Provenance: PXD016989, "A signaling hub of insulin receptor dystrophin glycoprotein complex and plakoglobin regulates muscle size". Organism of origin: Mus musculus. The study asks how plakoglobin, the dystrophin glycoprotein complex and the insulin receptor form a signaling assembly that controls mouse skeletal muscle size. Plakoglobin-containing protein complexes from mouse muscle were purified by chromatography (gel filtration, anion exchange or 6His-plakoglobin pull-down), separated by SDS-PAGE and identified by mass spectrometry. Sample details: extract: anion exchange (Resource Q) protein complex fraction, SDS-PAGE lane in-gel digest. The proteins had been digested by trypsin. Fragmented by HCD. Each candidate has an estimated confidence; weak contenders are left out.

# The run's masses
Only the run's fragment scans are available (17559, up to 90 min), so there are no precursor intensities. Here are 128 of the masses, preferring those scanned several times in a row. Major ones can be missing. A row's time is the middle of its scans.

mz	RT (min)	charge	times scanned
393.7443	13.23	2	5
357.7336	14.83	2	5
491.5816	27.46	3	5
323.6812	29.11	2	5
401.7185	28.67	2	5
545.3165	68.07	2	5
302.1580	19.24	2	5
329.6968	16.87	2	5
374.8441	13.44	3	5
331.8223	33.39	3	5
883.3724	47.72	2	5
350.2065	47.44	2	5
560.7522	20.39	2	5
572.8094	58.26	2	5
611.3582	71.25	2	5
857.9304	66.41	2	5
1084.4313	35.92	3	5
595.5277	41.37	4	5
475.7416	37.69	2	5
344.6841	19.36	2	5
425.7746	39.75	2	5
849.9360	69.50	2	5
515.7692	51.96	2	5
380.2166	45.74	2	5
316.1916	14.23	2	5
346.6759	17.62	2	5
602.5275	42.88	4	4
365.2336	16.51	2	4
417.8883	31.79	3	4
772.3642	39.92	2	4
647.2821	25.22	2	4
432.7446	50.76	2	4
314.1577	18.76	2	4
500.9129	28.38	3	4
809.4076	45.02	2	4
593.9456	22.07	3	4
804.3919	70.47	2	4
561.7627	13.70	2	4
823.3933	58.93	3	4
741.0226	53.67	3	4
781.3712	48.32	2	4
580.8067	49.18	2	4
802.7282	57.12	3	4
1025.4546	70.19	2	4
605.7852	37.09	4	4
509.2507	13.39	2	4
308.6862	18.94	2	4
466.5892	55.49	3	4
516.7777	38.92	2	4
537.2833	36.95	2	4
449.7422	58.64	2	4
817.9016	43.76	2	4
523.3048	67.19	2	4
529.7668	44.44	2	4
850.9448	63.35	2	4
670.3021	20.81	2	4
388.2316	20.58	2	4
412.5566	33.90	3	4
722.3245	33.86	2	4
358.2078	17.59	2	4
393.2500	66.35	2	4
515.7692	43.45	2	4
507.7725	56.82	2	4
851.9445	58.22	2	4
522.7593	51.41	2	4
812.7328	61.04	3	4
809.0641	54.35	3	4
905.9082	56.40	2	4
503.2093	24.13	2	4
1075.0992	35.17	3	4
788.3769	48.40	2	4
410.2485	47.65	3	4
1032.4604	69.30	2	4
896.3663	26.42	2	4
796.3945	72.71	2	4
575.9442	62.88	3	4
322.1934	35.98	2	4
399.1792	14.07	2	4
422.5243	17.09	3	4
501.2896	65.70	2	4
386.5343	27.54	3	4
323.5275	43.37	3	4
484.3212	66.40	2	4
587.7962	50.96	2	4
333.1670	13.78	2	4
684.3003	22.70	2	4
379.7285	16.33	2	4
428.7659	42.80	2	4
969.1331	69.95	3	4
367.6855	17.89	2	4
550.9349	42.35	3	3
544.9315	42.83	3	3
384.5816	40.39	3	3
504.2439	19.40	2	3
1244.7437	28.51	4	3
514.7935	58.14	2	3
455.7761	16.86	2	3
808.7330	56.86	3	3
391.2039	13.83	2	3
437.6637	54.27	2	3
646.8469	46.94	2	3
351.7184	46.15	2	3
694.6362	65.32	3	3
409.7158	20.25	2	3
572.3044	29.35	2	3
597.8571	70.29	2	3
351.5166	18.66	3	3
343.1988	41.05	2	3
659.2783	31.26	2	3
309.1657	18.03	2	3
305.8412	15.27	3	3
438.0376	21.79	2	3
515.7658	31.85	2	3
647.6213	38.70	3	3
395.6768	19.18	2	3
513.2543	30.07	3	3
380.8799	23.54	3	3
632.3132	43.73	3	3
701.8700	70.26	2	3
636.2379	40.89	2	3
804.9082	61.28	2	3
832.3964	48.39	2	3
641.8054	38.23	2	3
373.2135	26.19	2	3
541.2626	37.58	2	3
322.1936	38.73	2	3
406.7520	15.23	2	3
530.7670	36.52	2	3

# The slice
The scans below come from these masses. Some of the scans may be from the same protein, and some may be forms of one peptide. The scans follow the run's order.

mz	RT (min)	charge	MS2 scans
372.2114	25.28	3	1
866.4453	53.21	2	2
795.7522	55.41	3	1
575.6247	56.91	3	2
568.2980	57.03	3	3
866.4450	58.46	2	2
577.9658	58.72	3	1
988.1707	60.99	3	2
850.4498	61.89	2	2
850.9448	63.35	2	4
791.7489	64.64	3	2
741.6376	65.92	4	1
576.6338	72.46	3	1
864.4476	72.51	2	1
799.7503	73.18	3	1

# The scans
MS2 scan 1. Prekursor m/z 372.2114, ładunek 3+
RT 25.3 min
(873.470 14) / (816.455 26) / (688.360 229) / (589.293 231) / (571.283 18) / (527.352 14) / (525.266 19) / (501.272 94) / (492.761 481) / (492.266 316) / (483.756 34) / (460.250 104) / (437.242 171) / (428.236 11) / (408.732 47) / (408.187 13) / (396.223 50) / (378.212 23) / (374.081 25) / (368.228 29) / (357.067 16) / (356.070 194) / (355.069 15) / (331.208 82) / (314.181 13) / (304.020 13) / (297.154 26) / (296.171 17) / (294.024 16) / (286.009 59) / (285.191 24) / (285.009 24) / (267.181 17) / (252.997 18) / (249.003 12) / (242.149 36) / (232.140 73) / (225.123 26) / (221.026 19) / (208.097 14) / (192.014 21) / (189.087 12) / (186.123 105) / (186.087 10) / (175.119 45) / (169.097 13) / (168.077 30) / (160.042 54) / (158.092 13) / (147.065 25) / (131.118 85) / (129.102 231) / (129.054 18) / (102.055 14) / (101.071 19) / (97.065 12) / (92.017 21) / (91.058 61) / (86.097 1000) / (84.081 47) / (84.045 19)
Putative peptide: IQGKVEEVGR (0.99)
Protein: Alpha-actinin-3 (Actn3, O88990)
Annotated peaks: imm(E-18) at 84.045; imm(K-17) at 84.081; imm(L/I) at 86.097; imm(Q) at 101.071; imm(E) at 102.055; y1-17 at 158.092; y1 at 175.119; internal QG at 186.087; internal GK at 186.123; b2-17 at 225.123; y2 at 232.140; b2 at 242.149; internal GKV at 285.191; y3-17 at 314.181; y3 at 331.208; y7(2+) at 408.732; y8-18(2+) at 428.236; y8(2+) at 437.242; y4 at 460.250; y9-18(2+) at 492.266; y9-17(2+) at 492.761; y9(2+) at 501.272; y5-18 at 571.283; y5 at 589.293; y6 at 688.360; y7 at 816.455; y8 at 873.470

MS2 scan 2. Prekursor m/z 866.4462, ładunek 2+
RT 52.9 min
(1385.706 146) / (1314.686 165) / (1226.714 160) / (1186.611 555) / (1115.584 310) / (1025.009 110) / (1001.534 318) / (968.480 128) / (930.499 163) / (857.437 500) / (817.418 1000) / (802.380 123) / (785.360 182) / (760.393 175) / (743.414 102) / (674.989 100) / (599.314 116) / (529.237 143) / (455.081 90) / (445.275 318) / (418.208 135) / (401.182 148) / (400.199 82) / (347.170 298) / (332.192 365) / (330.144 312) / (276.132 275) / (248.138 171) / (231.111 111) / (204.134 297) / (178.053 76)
Putative peptide: QFAAQANAIGPW(diox)IQGK (0.90)
Protein: Alpha-actinin-3 (Actn3, O88990)
Annotated peaks: y2 at 204.134; a2 at 248.138; b2 at 276.132; b3-17 at 330.144; y3 at 332.192; b3 at 347.170; b4-18 at 400.199; b4-17 at 401.182; b4 at 418.208; y4 at 445.275; b5-17 at 529.237; y6 at 760.393; b8-17 at 785.360; b8 at 802.380; y7 at 817.418; precursor-18(2+) at 857.437; y8 at 930.499; y9 at 1001.534; y10 at 1115.584; y11 at 1186.611; y12 at 1314.686; y13 at 1385.706

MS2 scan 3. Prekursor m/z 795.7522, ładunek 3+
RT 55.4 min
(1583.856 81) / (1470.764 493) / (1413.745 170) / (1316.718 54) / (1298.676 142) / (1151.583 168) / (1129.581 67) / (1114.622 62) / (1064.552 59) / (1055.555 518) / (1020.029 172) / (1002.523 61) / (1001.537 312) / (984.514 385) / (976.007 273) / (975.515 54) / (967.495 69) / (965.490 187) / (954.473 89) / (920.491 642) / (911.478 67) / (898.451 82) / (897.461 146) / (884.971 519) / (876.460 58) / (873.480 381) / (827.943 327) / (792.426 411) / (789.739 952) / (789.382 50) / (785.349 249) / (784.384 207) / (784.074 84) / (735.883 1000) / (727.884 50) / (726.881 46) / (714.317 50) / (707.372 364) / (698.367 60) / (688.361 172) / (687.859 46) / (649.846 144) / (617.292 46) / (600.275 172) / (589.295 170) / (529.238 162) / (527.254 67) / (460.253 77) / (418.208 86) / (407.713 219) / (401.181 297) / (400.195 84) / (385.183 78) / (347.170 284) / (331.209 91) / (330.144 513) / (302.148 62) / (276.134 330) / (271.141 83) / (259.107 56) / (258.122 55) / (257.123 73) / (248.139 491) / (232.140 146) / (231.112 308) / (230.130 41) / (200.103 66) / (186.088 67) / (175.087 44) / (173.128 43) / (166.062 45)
Compared with scan 1, the neutral mass is about 1270.62 Da heavier. Recurring here: scan 1's y2, y3, y4, y5, y6 and y8.
Putative peptide: QFAAQANAIGPW(ox)IQGKVEEVGR (0.65) / QFAAQANAIGP(ox)WIQGKVEEVGR (0.05) / anything else (0.30)
These differ only in where the modification sits.
Protein: Alpha-actinin-3 (Actn3, O88990), if the peptide is right
Annotated peaks (top candidate): internal AN at 186.088; internal AQ at 200.103; y2 at 232.140; a2 at 248.139; internal ANA at 257.123; b2-18 at 258.122; b2-17 at 259.107; internal AAQ at 271.141; b2 at 276.134; b3-17 at 330.144; y3 at 331.209; b3 at 347.170; internal AQAN at 385.183; b4-18 at 400.195; b4-17 at 401.181; b4 at 418.208; y4 at 460.253; b5-17 at 529.238; y5 at 589.295; b6-17 at 600.275; y11-18(2+) at 649.846; y6 at 688.361; y12-18(2+) at 698.367; y12(2+) at 707.372; b7-17 at 714.317; y13-18(2+) at 726.881; y13(2+) at 735.883; b8-18 at 784.384; b8-17 at 785.349; precursor-18(3+) at 789.739; y14(2+) at 792.426; y15(2+) at 827.943; y8 at 873.480; y16-17(2+) at 876.460; y16(2+) at 884.971; b9-18 at 897.461; b9-17 at 898.451; y17-18(2+) at 911.478; y17(2+) at 920.491; b10-18 at 954.473; y18-18(2+) at 975.515; y18-17(2+) at 976.007; y18(2+) at 984.514; y9 at 1001.537; y19(2+) at 1020.029; y20(2+) at 1055.555; y10 at 1114.622; y11-18 at 1298.676; y12 at 1413.745; y13 at 1470.764; y14 at 1583.856

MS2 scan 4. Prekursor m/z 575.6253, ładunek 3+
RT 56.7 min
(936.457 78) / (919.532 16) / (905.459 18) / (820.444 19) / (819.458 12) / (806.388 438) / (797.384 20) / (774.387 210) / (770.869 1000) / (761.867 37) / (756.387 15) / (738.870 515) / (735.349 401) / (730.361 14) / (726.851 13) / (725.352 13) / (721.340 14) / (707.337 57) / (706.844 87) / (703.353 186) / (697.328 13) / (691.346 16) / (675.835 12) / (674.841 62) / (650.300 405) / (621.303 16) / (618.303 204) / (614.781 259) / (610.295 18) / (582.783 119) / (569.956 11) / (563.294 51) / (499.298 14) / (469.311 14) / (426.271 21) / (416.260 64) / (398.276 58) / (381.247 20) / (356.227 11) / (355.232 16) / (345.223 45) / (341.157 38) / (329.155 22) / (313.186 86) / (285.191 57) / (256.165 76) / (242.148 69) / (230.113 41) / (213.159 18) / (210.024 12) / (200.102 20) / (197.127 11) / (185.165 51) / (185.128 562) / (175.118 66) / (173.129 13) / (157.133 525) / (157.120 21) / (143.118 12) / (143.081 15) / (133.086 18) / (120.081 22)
Putative peptide: LAAGLAGSLEEQM(ox)AGLR and a sodium ion in place of a proton (+21.982 Da), position not fixed by the fragments (0.90)
Protein: Alpha-actinin-3 (Actn3, O88990)
Annotated peaks: internal AA at 143.081; a2 at 157.133; y1 at 175.118; b2 at 185.128; internal AAG at 200.102; internal AGL at 242.148; b3 at 256.165; a4 at 285.191; b4 at 313.186; y3 at 345.223; a5 at 398.276; y4 at 416.260; b5 at 426.271; y5-64 at 499.298; y5 at 563.294; y11-64(2+) at 582.783; y11(2+) at 614.781; y12-64(2+) at 618.303; y12(2+) at 650.300; y13-64(2+) at 674.841; y6 at 691.346; y14-64(2+) at 703.353; y13(2+) at 706.844; y14(2+) at 735.349; y15-64(2+) at 738.870; y15-18(2+) at 761.867; y15(2+) at 770.869; y16-64(2+) at 774.387; y16-18(2+) at 797.384; y16(2+) at 806.388; b10 at 905.459

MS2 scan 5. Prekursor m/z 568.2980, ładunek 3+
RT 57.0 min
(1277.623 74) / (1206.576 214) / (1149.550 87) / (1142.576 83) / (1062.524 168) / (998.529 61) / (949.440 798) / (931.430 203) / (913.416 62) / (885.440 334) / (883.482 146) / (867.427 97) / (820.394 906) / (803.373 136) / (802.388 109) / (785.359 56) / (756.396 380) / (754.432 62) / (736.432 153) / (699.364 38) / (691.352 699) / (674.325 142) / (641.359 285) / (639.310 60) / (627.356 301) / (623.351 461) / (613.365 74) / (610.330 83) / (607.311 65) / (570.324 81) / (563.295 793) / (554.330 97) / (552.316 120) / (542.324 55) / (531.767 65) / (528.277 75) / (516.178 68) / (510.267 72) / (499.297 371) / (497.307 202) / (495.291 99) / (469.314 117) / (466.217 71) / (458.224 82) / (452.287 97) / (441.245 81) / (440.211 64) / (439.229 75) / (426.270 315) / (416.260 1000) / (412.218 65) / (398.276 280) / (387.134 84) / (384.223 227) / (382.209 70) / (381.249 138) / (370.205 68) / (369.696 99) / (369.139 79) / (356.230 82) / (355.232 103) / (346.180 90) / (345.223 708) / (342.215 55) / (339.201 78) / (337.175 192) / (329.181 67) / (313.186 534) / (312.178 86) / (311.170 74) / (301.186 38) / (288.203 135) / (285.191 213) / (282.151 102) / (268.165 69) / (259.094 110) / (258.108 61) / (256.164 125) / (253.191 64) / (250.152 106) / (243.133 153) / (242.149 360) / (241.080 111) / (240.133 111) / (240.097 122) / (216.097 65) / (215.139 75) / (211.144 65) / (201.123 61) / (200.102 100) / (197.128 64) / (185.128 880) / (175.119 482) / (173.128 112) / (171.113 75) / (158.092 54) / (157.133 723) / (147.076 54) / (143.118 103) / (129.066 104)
Compared with scan 4, this peptide measures about 21.98 Da lighter. The peaks in common include that scan's b3, b4, b5, y1, y3, y4, y5 and y6. Moved by the same mass, divided by the ion's charge: that scan's b10 to 883.482, y12(2+) to 639.310.
Putative peptide: LAAGLAGSLEEQM(ox)AGLR (0.99)
Protein: Alpha-actinin-3 (Actn3, O88990)
Annotated peaks: internal AG at 129.066; internal GL-28 at 143.118; a2 at 157.133; y1-17 at 158.092; internal GL at 171.113; internal SL-28 at 173.128; y1 at 175.119; b2 at 185.128; internal AAG at 200.102; internal SL at 201.123; internal LE-28 at 215.139; internal AGS at 216.097; internal EQ-18 at 240.097; internal EE-18 at 241.080; internal AGL at 242.149; internal LE at 243.133; y5-64(2+) at 250.152; b3 at 256.164; internal EQ at 258.108; internal EE at 259.094; y5(2+) at 282.151; a4 at 285.191; y2 at 288.203; b4 at 313.186; internal LAGS at 329.181; y3 at 345.223; y6(2+) at 346.180; a5 at 398.276; y4 at 416.260; b5 at 426.270; y8-18(2+) at 466.217; a6 at 469.314; b6 at 497.307; y5-64 at 499.297; y9(2+) at 531.767; b7 at 554.330; y5 at 563.295; y12-64(2+) at 607.311; a8 at 613.365; b8-18 at 623.351; y6-64 at 627.356; y12(2+) at 639.310; b8 at 641.359; y6-17 at 674.325; y6 at 691.352; b9-18 at 736.432; y7-64 at 756.396; y7-18 at 802.388; y7-17 at 803.373; y7 at 820.394; b10 at 883.482; y8-64 at 885.440; y8-18 at 931.430; y8 at 949.440; y9-64 at 998.529; y9 at 1062.524; y11-64 at 1142.576; y10 at 1149.550; y11 at 1206.576; y12 at 1277.623

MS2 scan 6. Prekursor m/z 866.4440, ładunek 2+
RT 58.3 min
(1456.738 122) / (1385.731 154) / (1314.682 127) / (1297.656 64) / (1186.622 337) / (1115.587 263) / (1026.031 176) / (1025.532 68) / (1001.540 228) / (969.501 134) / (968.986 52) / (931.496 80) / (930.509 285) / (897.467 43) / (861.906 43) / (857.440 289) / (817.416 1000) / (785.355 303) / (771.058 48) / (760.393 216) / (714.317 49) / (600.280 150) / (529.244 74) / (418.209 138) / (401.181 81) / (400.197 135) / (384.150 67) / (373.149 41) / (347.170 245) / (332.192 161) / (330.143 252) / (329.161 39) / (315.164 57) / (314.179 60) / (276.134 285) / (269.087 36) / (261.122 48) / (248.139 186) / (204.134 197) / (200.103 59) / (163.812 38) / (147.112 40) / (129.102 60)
The same precursor as scan 2, but 5 min later. The peaks in common include that scan's y6, y7, y8, y9, y10, y11, y12 and y13.
Putative peptide: QFAAQANAIGPW(diox)IQGK (0.85) / anything else (0.15)
Protein: Alpha-actinin-3 (Actn3, O88990)
Annotated peaks: y1-18 at 129.102; y1 at 147.112; internal AQ at 200.103; y2 at 204.134; a2 at 248.139; b2 at 276.134; y3-18 at 314.179; y3-17 at 315.164; b3-18 at 329.161; b3-17 at 330.143; y3 at 332.192; b3 at 347.170; internal GPW(diox) at 373.149; b4-18 at 400.197; b4-17 at 401.181; b4 at 418.209; b5-17 at 529.244; b6-17 at 600.280; b7-17 at 714.317; y6 at 760.393; b8-17 at 785.355; y7 at 817.416; precursor-18(2+) at 857.440; b9-18 at 897.467; y8 at 930.509; y9 at 1001.540; y10 at 1115.587; y11 at 1186.622; y12-17 at 1297.656; y12 at 1314.682; y13 at 1385.731; y14 at 1456.738

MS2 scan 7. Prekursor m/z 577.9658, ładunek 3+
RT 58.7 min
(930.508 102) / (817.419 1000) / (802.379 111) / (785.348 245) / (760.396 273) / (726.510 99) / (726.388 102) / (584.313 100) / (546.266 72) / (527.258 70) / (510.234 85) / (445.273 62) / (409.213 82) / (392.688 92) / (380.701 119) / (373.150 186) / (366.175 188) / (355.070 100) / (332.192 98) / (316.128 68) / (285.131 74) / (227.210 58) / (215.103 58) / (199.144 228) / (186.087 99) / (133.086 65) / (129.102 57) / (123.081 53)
Putative peptide: QFAAQANAIGPW(diox)IQGK (0.40) / anything else (0.60)
Protein: Alpha-actinin-3 (Actn3, O88990), if the peptide is right
Annotated peaks: y1-18 at 129.102; internal AN at 186.087; internal PW(diox) at 316.128; y3 at 332.192; internal GPW(diox) at 373.150; y6(2+) at 380.701; y7(2+) at 409.213; y4 at 445.273; b5 at 546.266; y6 at 760.396; b8-17 at 785.348; b8 at 802.379; y7 at 817.419; y8 at 930.508

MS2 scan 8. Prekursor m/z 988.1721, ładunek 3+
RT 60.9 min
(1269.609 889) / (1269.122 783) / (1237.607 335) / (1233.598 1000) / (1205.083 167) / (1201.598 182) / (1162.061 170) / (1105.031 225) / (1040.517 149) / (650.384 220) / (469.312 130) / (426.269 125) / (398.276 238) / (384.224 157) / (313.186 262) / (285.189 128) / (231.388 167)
Putative peptide: LAAGLAGSLEEQM(ox)AGLRQQEQN(deam)IINYK (0.40) / LAAGLAGSLEEQM(ox)AGLRQ(deam)QEQNIINYK (0.10) / LAAGLAGSLEEQM(ox)AGLRQQ(deam)EQNIINYK (0.10) / LAAGLAGSLEEQ(deam)M(ox)AGLRQQEQNIINYK (0.10) / anything else (0.30)
These differ only in where the modification sits.
Protein: Alpha-actinin-3 (Actn3, O88990), if the peptide is right
Annotated peaks (top candidate): a4 at 285.189; b4 at 313.186; a5 at 398.276; b5 at 426.269; y5 at 650.384; y17(2+) at 1040.517; y18(2+) at 1105.031; y21-64(2+) at 1201.598; y20(2+) at 1205.083; y21(2+) at 1233.598; y22(2+) at 1269.122; b13-18 at 1269.609

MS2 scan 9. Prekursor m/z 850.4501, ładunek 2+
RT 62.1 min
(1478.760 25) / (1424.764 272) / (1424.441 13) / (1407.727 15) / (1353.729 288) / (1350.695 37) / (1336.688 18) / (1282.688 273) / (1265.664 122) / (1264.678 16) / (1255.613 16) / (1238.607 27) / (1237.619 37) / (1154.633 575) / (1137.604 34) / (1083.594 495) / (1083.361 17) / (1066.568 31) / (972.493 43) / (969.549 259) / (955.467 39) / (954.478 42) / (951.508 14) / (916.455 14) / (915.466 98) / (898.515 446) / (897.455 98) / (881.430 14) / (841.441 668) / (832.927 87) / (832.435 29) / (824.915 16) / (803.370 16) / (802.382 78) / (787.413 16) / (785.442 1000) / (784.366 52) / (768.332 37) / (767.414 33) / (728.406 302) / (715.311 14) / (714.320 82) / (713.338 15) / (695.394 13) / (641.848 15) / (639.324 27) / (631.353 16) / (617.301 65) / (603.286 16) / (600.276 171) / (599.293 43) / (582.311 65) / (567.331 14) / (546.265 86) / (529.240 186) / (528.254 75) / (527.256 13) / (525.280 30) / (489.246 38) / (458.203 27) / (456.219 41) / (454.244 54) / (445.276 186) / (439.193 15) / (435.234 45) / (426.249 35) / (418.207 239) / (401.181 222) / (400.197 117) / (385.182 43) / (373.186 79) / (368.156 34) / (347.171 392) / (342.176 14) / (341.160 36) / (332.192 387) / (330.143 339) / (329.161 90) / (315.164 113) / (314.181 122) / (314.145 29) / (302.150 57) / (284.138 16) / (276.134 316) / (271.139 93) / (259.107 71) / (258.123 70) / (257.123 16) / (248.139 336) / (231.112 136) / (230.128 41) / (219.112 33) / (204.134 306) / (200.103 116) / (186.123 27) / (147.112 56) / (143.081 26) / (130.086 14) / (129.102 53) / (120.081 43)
Relative to scan 6, this peptide measures about 31.99 Da lighter. Recurring here: that scan's b2, b3, b4, y1, y2 and y3. Shifted by that mass: that scan's y6 to 728.406, y8 to 898.515, y9 to 969.549, y10 to 1083.594, y11 to 1154.633.
Putative peptide: QFAAQANAIGPWIQGK (0.99)
Protein: Alpha-actinin-3 (Actn3, O88990)
Annotated peaks: imm(F) at 120.081; y1-18 at 129.102; y1-17 at 130.086; internal AA at 143.081; y1 at 147.112; y2-18 at 186.123; internal AQ at 200.103; y2 at 204.134; internal FA at 219.112; a2 at 248.139; internal ANA at 257.123; b2-18 at 258.123; b2-17 at 259.107; internal AAQ at 271.139; b2 at 276.134; internal PW at 284.138; internal QAN at 314.145; y3-18 at 314.181; y3-17 at 315.164; b3-18 at 329.161; b3-17 at 330.143; y3 at 332.192; internal GPW at 341.160; internal AAQA at 342.176; b3 at 347.171; internal AQAN at 385.182; b4-18 at 400.197; b4-17 at 401.181; b4 at 418.207; y4 at 445.276; internal IGPW at 454.244; internal PWIQ at 525.280; b5-18 at 528.254; b5-17 at 529.240; b5 at 546.265; b6-18 at 599.293; b6-17 at 600.276; b6 at 617.301; y5 at 631.353; y12(2+) at 641.848; b7-18 at 713.338; b7-17 at 714.320; y6 at 728.406; b8-18 at 784.366; b8 at 802.382; precursor-18(2+) at 841.441; b9-18 at 897.455; y8 at 898.515; b9 at 915.466; b10-18 at 954.478; b10-17 at 955.467; y9 at 969.549; b10 at 972.493; y10-17 at 1066.568; y10 at 1083.594; y11-17 at 1137.604; y11 at 1154.633; b12-18 at 1237.619; b12 at 1255.613; y12-17 at 1265.664; y12 at 1282.688; y13-17 at 1336.688; b13-18 at 1350.695; y13 at 1353.729; y14-17 at 1407.727; y14 at 1424.764; b14-18 at 1478.760

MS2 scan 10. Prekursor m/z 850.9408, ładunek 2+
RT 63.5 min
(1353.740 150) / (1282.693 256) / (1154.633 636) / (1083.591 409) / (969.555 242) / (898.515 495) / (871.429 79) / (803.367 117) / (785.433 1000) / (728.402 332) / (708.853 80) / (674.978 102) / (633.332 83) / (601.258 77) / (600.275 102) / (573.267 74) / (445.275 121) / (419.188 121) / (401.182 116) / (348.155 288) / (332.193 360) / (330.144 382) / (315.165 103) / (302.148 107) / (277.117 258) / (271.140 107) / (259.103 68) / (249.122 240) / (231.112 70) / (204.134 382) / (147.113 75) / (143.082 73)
Against scan 9, this peptide measures about 0.98 Da heavier. The peaks in common include that scan's y4, y6, y8, y9, y10, y11, y12 and y13. Moved by the same mass: that scan's b2 to 277.117, b3 to 348.155, b4 to 419.188, b8 to 803.367.
Putative peptide: Q(deam)FAAQANAIGPWIQGK (0.99)
Protein: Alpha-actinin-3 (Actn3, O88990)
Annotated peaks: internal AA at 143.082; y1 at 147.113; y2 at 204.134; a2 at 249.122; b2-18 at 259.103; internal AAQ at 271.140; b2 at 277.117; y3-17 at 315.165; b3-18 at 330.144; y3 at 332.193; b3 at 348.155; b4-18 at 401.182; b4 at 419.188; y4 at 445.275; b6-18 at 600.275; b6-17 at 601.258; y12-17(2+) at 633.332; y6 at 728.402; y7 at 785.433; b8 at 803.367; y8 at 898.515; y9 at 969.555; y10 at 1083.591; y11 at 1154.633; y12 at 1282.693; y13 at 1353.740

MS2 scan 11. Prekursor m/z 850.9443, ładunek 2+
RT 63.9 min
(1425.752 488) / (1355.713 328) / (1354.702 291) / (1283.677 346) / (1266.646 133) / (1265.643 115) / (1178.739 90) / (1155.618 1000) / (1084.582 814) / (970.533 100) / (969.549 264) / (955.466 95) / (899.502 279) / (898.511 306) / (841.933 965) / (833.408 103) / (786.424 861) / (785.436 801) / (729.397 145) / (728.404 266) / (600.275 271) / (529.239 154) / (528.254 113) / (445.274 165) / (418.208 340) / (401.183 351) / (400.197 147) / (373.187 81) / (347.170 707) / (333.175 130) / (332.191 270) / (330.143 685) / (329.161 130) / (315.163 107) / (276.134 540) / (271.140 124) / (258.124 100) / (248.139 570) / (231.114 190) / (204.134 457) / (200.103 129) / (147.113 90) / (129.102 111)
The same precursor as scan 10 and at about the same time. A modification may sit on another residue here, which would move the fragments between the two sites. The peaks in common include that scan's y1, y2, y3, y4, y6, y7, y8 and y9.
Putative peptide: QFAAQAN(deam)AIGPWIQGK (0.98)
Protein: Alpha-actinin-3 (Actn3, O88990)
Annotated peaks: y1-18 at 129.102; y1 at 147.113; internal AQ at 200.103; y2 at 204.134; a2 at 248.139; b2-18 at 258.124; internal AAQ at 271.140; b2 at 276.134; y3-17 at 315.163; b3-18 at 329.161; b3-17 at 330.143; y3 at 332.191; b3 at 347.170; b4-18 at 400.197; b4-17 at 401.183; b4 at 418.208; y4 at 445.274; b5-18 at 528.254; b5-17 at 529.239; b6-17 at 600.275; y6 at 728.404; y7 at 785.436; precursor-18(2+) at 841.933; y8 at 898.511; b10-18 at 955.466; y9 at 969.549; y10 at 1084.582; y11 at 1155.618; y12-17 at 1266.646; y12 at 1283.677; y13 at 1354.702; y13 isotope at 1355.713; y14 at 1425.752

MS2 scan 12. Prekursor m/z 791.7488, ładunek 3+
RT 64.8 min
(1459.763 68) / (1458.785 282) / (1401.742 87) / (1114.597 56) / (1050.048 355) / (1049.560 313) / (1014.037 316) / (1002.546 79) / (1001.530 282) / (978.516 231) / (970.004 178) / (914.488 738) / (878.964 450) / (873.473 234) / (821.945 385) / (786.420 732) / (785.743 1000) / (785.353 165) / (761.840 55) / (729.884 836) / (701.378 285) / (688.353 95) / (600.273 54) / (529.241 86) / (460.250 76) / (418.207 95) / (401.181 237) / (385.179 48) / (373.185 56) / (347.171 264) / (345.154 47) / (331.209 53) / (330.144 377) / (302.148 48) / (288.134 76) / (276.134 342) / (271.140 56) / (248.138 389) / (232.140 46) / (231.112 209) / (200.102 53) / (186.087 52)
Relative to scan 9, this peptide measures about 673.34 Da heavier. Shared peaks include that scan's b2, b3 and b4. Shifted by that mass, divided by the ion's charge: that scan's y6 to 1401.742 (y12 here), y12(2+) to 978.516 (y18(2+) here).
Putative peptide: QFAAQANAIGPW(kyn)IQGKVEEVGR (0.85) / anything else (0.15)
Protein: Alpha-actinin-3 (Actn3, O88990)
Annotated peaks: internal AN at 186.087; internal AQ at 200.102; y2 at 232.140; a2 at 248.138; internal AAQ at 271.140; b2 at 276.134; internal PW(kyn) at 288.134; b3-17 at 330.144; y3 at 331.209; internal GPW(kyn) at 345.154; b3 at 347.171; internal AQAN at 385.179; b4-17 at 401.181; b4 at 418.207; y4 at 460.250; b5-17 at 529.241; b6-17 at 600.273; y6 at 688.353; y12(2+) at 701.378; y13(2+) at 729.884; b8-17 at 785.353; precursor-18(3+) at 785.743; y14(2+) at 786.420; y15(2+) at 821.945; y8 at 873.473; y16(2+) at 878.964; y17(2+) at 914.488; y18-17(2+) at 970.004; y18(2+) at 978.516; y9 at 1001.530; y19(2+) at 1014.037; y20(2+) at 1049.560; y12 at 1401.742; y13 at 1458.785

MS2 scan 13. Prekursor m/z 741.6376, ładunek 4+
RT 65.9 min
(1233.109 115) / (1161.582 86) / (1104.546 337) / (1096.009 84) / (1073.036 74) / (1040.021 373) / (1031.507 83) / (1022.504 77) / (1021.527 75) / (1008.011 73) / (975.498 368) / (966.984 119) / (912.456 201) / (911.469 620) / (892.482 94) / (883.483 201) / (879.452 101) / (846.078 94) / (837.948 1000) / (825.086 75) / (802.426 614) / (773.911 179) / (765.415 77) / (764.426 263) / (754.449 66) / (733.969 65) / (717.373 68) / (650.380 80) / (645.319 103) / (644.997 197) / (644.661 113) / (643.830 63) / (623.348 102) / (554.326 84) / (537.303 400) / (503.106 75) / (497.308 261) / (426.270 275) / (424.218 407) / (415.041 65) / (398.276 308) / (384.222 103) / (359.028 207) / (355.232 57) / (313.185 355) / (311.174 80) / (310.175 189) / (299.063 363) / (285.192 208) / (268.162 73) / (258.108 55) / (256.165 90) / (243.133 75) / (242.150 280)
Putative peptide: LAAGLAGSLEEQM(ox)AGLRQQEQNIINYK at M+2 (0.99)
Protein: Alpha-actinin-3 (Actn3, O88990)
Annotated peaks: internal AGL at 242.150; internal LE at 243.133; b3 at 256.165; internal EQ at 258.108; a4 at 285.192; y2 at 310.175; b4 at 313.185; a5 at 398.276; y3 at 424.218; b5 at 426.270; b6 at 497.308; y4 at 537.303; b7 at 554.326; b8-18 at 623.348; y5 at 650.380; y11(2+) at 717.373; b9 at 754.449; y6 at 764.426; y12-17(2+) at 765.415; y12(2+) at 773.911; y13(2+) at 802.426; y14(2+) at 837.948; y22(3+) at 846.078; b10 at 883.483; y7 at 892.482; y15(2+) at 911.469; y16-17(2+) at 966.984; y16(2+) at 975.498; y17-64(2+) at 1008.011; y8 at 1021.527; y17-17(2+) at 1031.507; y17(2+) at 1040.021; y18-17(2+) at 1096.009; y18(2+) at 1104.546; y21(2+) at 1233.109

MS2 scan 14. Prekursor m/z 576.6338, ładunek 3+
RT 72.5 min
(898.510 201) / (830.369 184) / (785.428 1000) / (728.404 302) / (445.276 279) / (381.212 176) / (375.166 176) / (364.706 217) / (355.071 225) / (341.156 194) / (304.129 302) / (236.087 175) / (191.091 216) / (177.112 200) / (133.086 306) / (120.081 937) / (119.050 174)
Putative peptide: (fo)-QFAAQANAIGPWIQGK (0.40) / anything else (0.60)
Protein: Alpha-actinin-3 (Actn3, O88990), if the peptide is right
Annotated peaks: imm(F) at 120.081; b2 at 304.129; y6(2+) at 364.706; b3 at 375.166; y4 at 445.276; y6 at 728.404; y7 at 785.428; b8 at 830.369; y8 at 898.510

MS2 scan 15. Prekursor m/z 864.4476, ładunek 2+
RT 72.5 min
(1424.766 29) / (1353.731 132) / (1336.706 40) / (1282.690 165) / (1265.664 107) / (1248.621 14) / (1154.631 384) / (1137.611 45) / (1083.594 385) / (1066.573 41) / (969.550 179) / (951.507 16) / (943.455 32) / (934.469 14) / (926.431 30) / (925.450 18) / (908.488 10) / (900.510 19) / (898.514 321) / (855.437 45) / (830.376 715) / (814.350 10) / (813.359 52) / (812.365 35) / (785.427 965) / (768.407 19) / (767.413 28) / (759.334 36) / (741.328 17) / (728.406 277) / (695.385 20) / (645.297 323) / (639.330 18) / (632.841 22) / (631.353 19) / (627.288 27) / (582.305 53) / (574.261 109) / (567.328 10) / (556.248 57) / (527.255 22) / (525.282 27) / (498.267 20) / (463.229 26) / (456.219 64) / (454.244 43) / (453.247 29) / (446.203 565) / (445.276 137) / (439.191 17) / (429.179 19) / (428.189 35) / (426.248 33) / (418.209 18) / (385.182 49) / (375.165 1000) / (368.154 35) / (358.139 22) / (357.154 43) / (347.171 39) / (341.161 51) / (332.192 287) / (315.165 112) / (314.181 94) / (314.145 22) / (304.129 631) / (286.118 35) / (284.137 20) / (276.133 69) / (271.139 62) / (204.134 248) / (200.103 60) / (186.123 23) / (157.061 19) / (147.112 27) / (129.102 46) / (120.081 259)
Compared with scan 9, this peptide measures about 27.99 Da heavier. The peaks in common include scan 9's y6, y8, y9, y10, y11, y12, y13 and y14. Moved by the same mass: that scan's b2 to 304.129, b3 to 375.165, b4 to 446.203, b5 to 574.261, b6 to 645.297.
Putative peptide: (fo)-QFAAQANAIGPWIQGK (0.90)
Protein: Alpha-actinin-3 (Actn3, O88990)
Annotated peaks: imm(F) at 120.081; y1-18 at 129.102; y1 at 147.112; b1 at 157.061; y2-18 at 186.123; internal AQ at 200.103; y2 at 204.134; internal AAQ at 271.139; a2 at 276.133; internal PW at 284.137; b2-18 at 286.118; b2 at 304.129; internal QAN at 314.145; y3-18 at 314.181; y3-17 at 315.165; y3 at 332.192; internal GPW at 341.161; a3 at 347.171; b3-18 at 357.154; b3-17 at 358.139; b3 at 375.165; internal AQAN at 385.182; a4 at 418.209; b4-18 at 428.189; b4-17 at 429.179; y4 at 445.276; b4 at 446.203; internal IGPW at 454.244; internal PWIQ at 525.282; b5-18 at 556.248; b5 at 574.261; internal PWIQG at 582.305; b6-18 at 627.288; y5 at 631.353; b6 at 645.297; y6 at 728.406; b7-18 at 741.328; b7 at 759.334; y7-17 at 768.407; y7 at 785.427; b8-18 at 812.365; b8-17 at 813.359; b8 at 830.376; precursor-18(2+) at 855.437; y8 at 898.514; b9-18 at 925.450; b9-17 at 926.431; b9 at 943.455; y9 at 969.550; y10-17 at 1066.573; y10 at 1083.594; y11-17 at 1137.611; y11 at 1154.631; y12-17 at 1265.664; y12 at 1282.690; y13-17 at 1336.706; y13 at 1353.731; y14 at 1424.766

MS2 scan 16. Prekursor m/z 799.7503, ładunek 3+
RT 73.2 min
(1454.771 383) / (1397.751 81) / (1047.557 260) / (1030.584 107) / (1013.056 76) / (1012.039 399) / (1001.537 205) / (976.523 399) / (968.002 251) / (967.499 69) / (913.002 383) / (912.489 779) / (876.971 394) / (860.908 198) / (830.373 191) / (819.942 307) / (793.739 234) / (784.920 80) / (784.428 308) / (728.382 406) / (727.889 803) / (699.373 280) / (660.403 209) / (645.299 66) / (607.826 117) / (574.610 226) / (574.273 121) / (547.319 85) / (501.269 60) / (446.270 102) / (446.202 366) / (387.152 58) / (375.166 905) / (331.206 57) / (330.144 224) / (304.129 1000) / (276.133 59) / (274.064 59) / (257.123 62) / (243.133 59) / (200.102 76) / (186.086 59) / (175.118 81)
Compared with scan 15, this peptide measures about 669.35 Da heavier. Shared peaks include that scan's b2, b3, b4, b6 and b8. Shifted by that mass: that scan's y3 to 1001.537 (y9 here), y6 to 1397.751 (y12 here), y7 to 1454.771 (y13 here).
Putative peptide: (fo)-QFAAQANAIGPWIQGKVEEVGR (0.90)
Protein: Alpha-actinin-3 (Actn3, O88990)
Annotated peaks: y1 at 175.118; internal AN at 186.086; internal AQ at 200.102; internal ANA at 257.123; a2 at 276.133; b2 at 304.129; y3 at 331.206; b3 at 375.166; b4 at 446.202; y9(2+) at 501.269; b6 at 645.299; y12(2+) at 699.373; y13(2+) at 727.889; y14(2+) at 784.428; precursor-18(3+) at 793.739; y15(2+) at 819.942; b8 at 830.373; y16(2+) at 876.971; y17(2+) at 912.489; y18-17(2+) at 968.002; y18(2+) at 976.523; y9 at 1001.537; y19(2+) at 1012.039; y20(2+) at 1047.557; y12 at 1397.751; y13 at 1454.771

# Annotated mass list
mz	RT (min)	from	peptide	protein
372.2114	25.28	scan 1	IQGKVEEVGR	Actn3
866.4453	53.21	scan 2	QFAAQANAIGPW(diox)IQGK	Actn3
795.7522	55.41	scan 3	QFAAQANAIGPW(ox)IQGKVEEVGR (uncertain)	Actn3, if the peptide is right
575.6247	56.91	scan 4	LAAGLAGSLEEQM(ox)AGLR + a sodium ion in place of a proton (+21.982 Da) (site open)	Actn3
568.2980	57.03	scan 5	LAAGLAGSLEEQM(ox)AGLR	Actn3
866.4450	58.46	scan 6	QFAAQANAIGPW(diox)IQGK	Actn3
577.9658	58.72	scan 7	QFAAQANAIGPW(diox)IQGK (only a guess)	Actn3, if the peptide is right
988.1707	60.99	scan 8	LAAGLAGSLEEQM(ox)AGLRQQEQN(deam)IINYK (only a guess)	Actn3, if the peptide is right
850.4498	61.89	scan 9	QFAAQANAIGPWIQGK	Actn3
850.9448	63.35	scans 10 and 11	Q(deam)FAAQANAIGPWIQGK	Actn3
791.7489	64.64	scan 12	QFAAQANAIGPW(kyn)IQGKVEEVGR	Actn3
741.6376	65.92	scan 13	LAAGLAGSLEEQM(ox)AGLRQQEQNIINYK at M+2	Actn3
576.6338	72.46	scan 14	(fo)-QFAAQANAIGPWIQGK (only a guess)	Actn3, if the peptide is right
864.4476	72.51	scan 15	(fo)-QFAAQANAIGPWIQGK	Actn3
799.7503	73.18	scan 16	(fo)-QFAAQANAIGPWIQGKVEEVGR	Actn3

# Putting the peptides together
- Scans 1, 2, 4, 5, 6, 9, 10, 11, 12, 13, 15 and 16: 5 peptides of Alpha-actinin-3 (Actn3, O88990). These scans cover residues 647-695 of its 900 residues. Scans 3, 7, 8 and 14 may belong here too.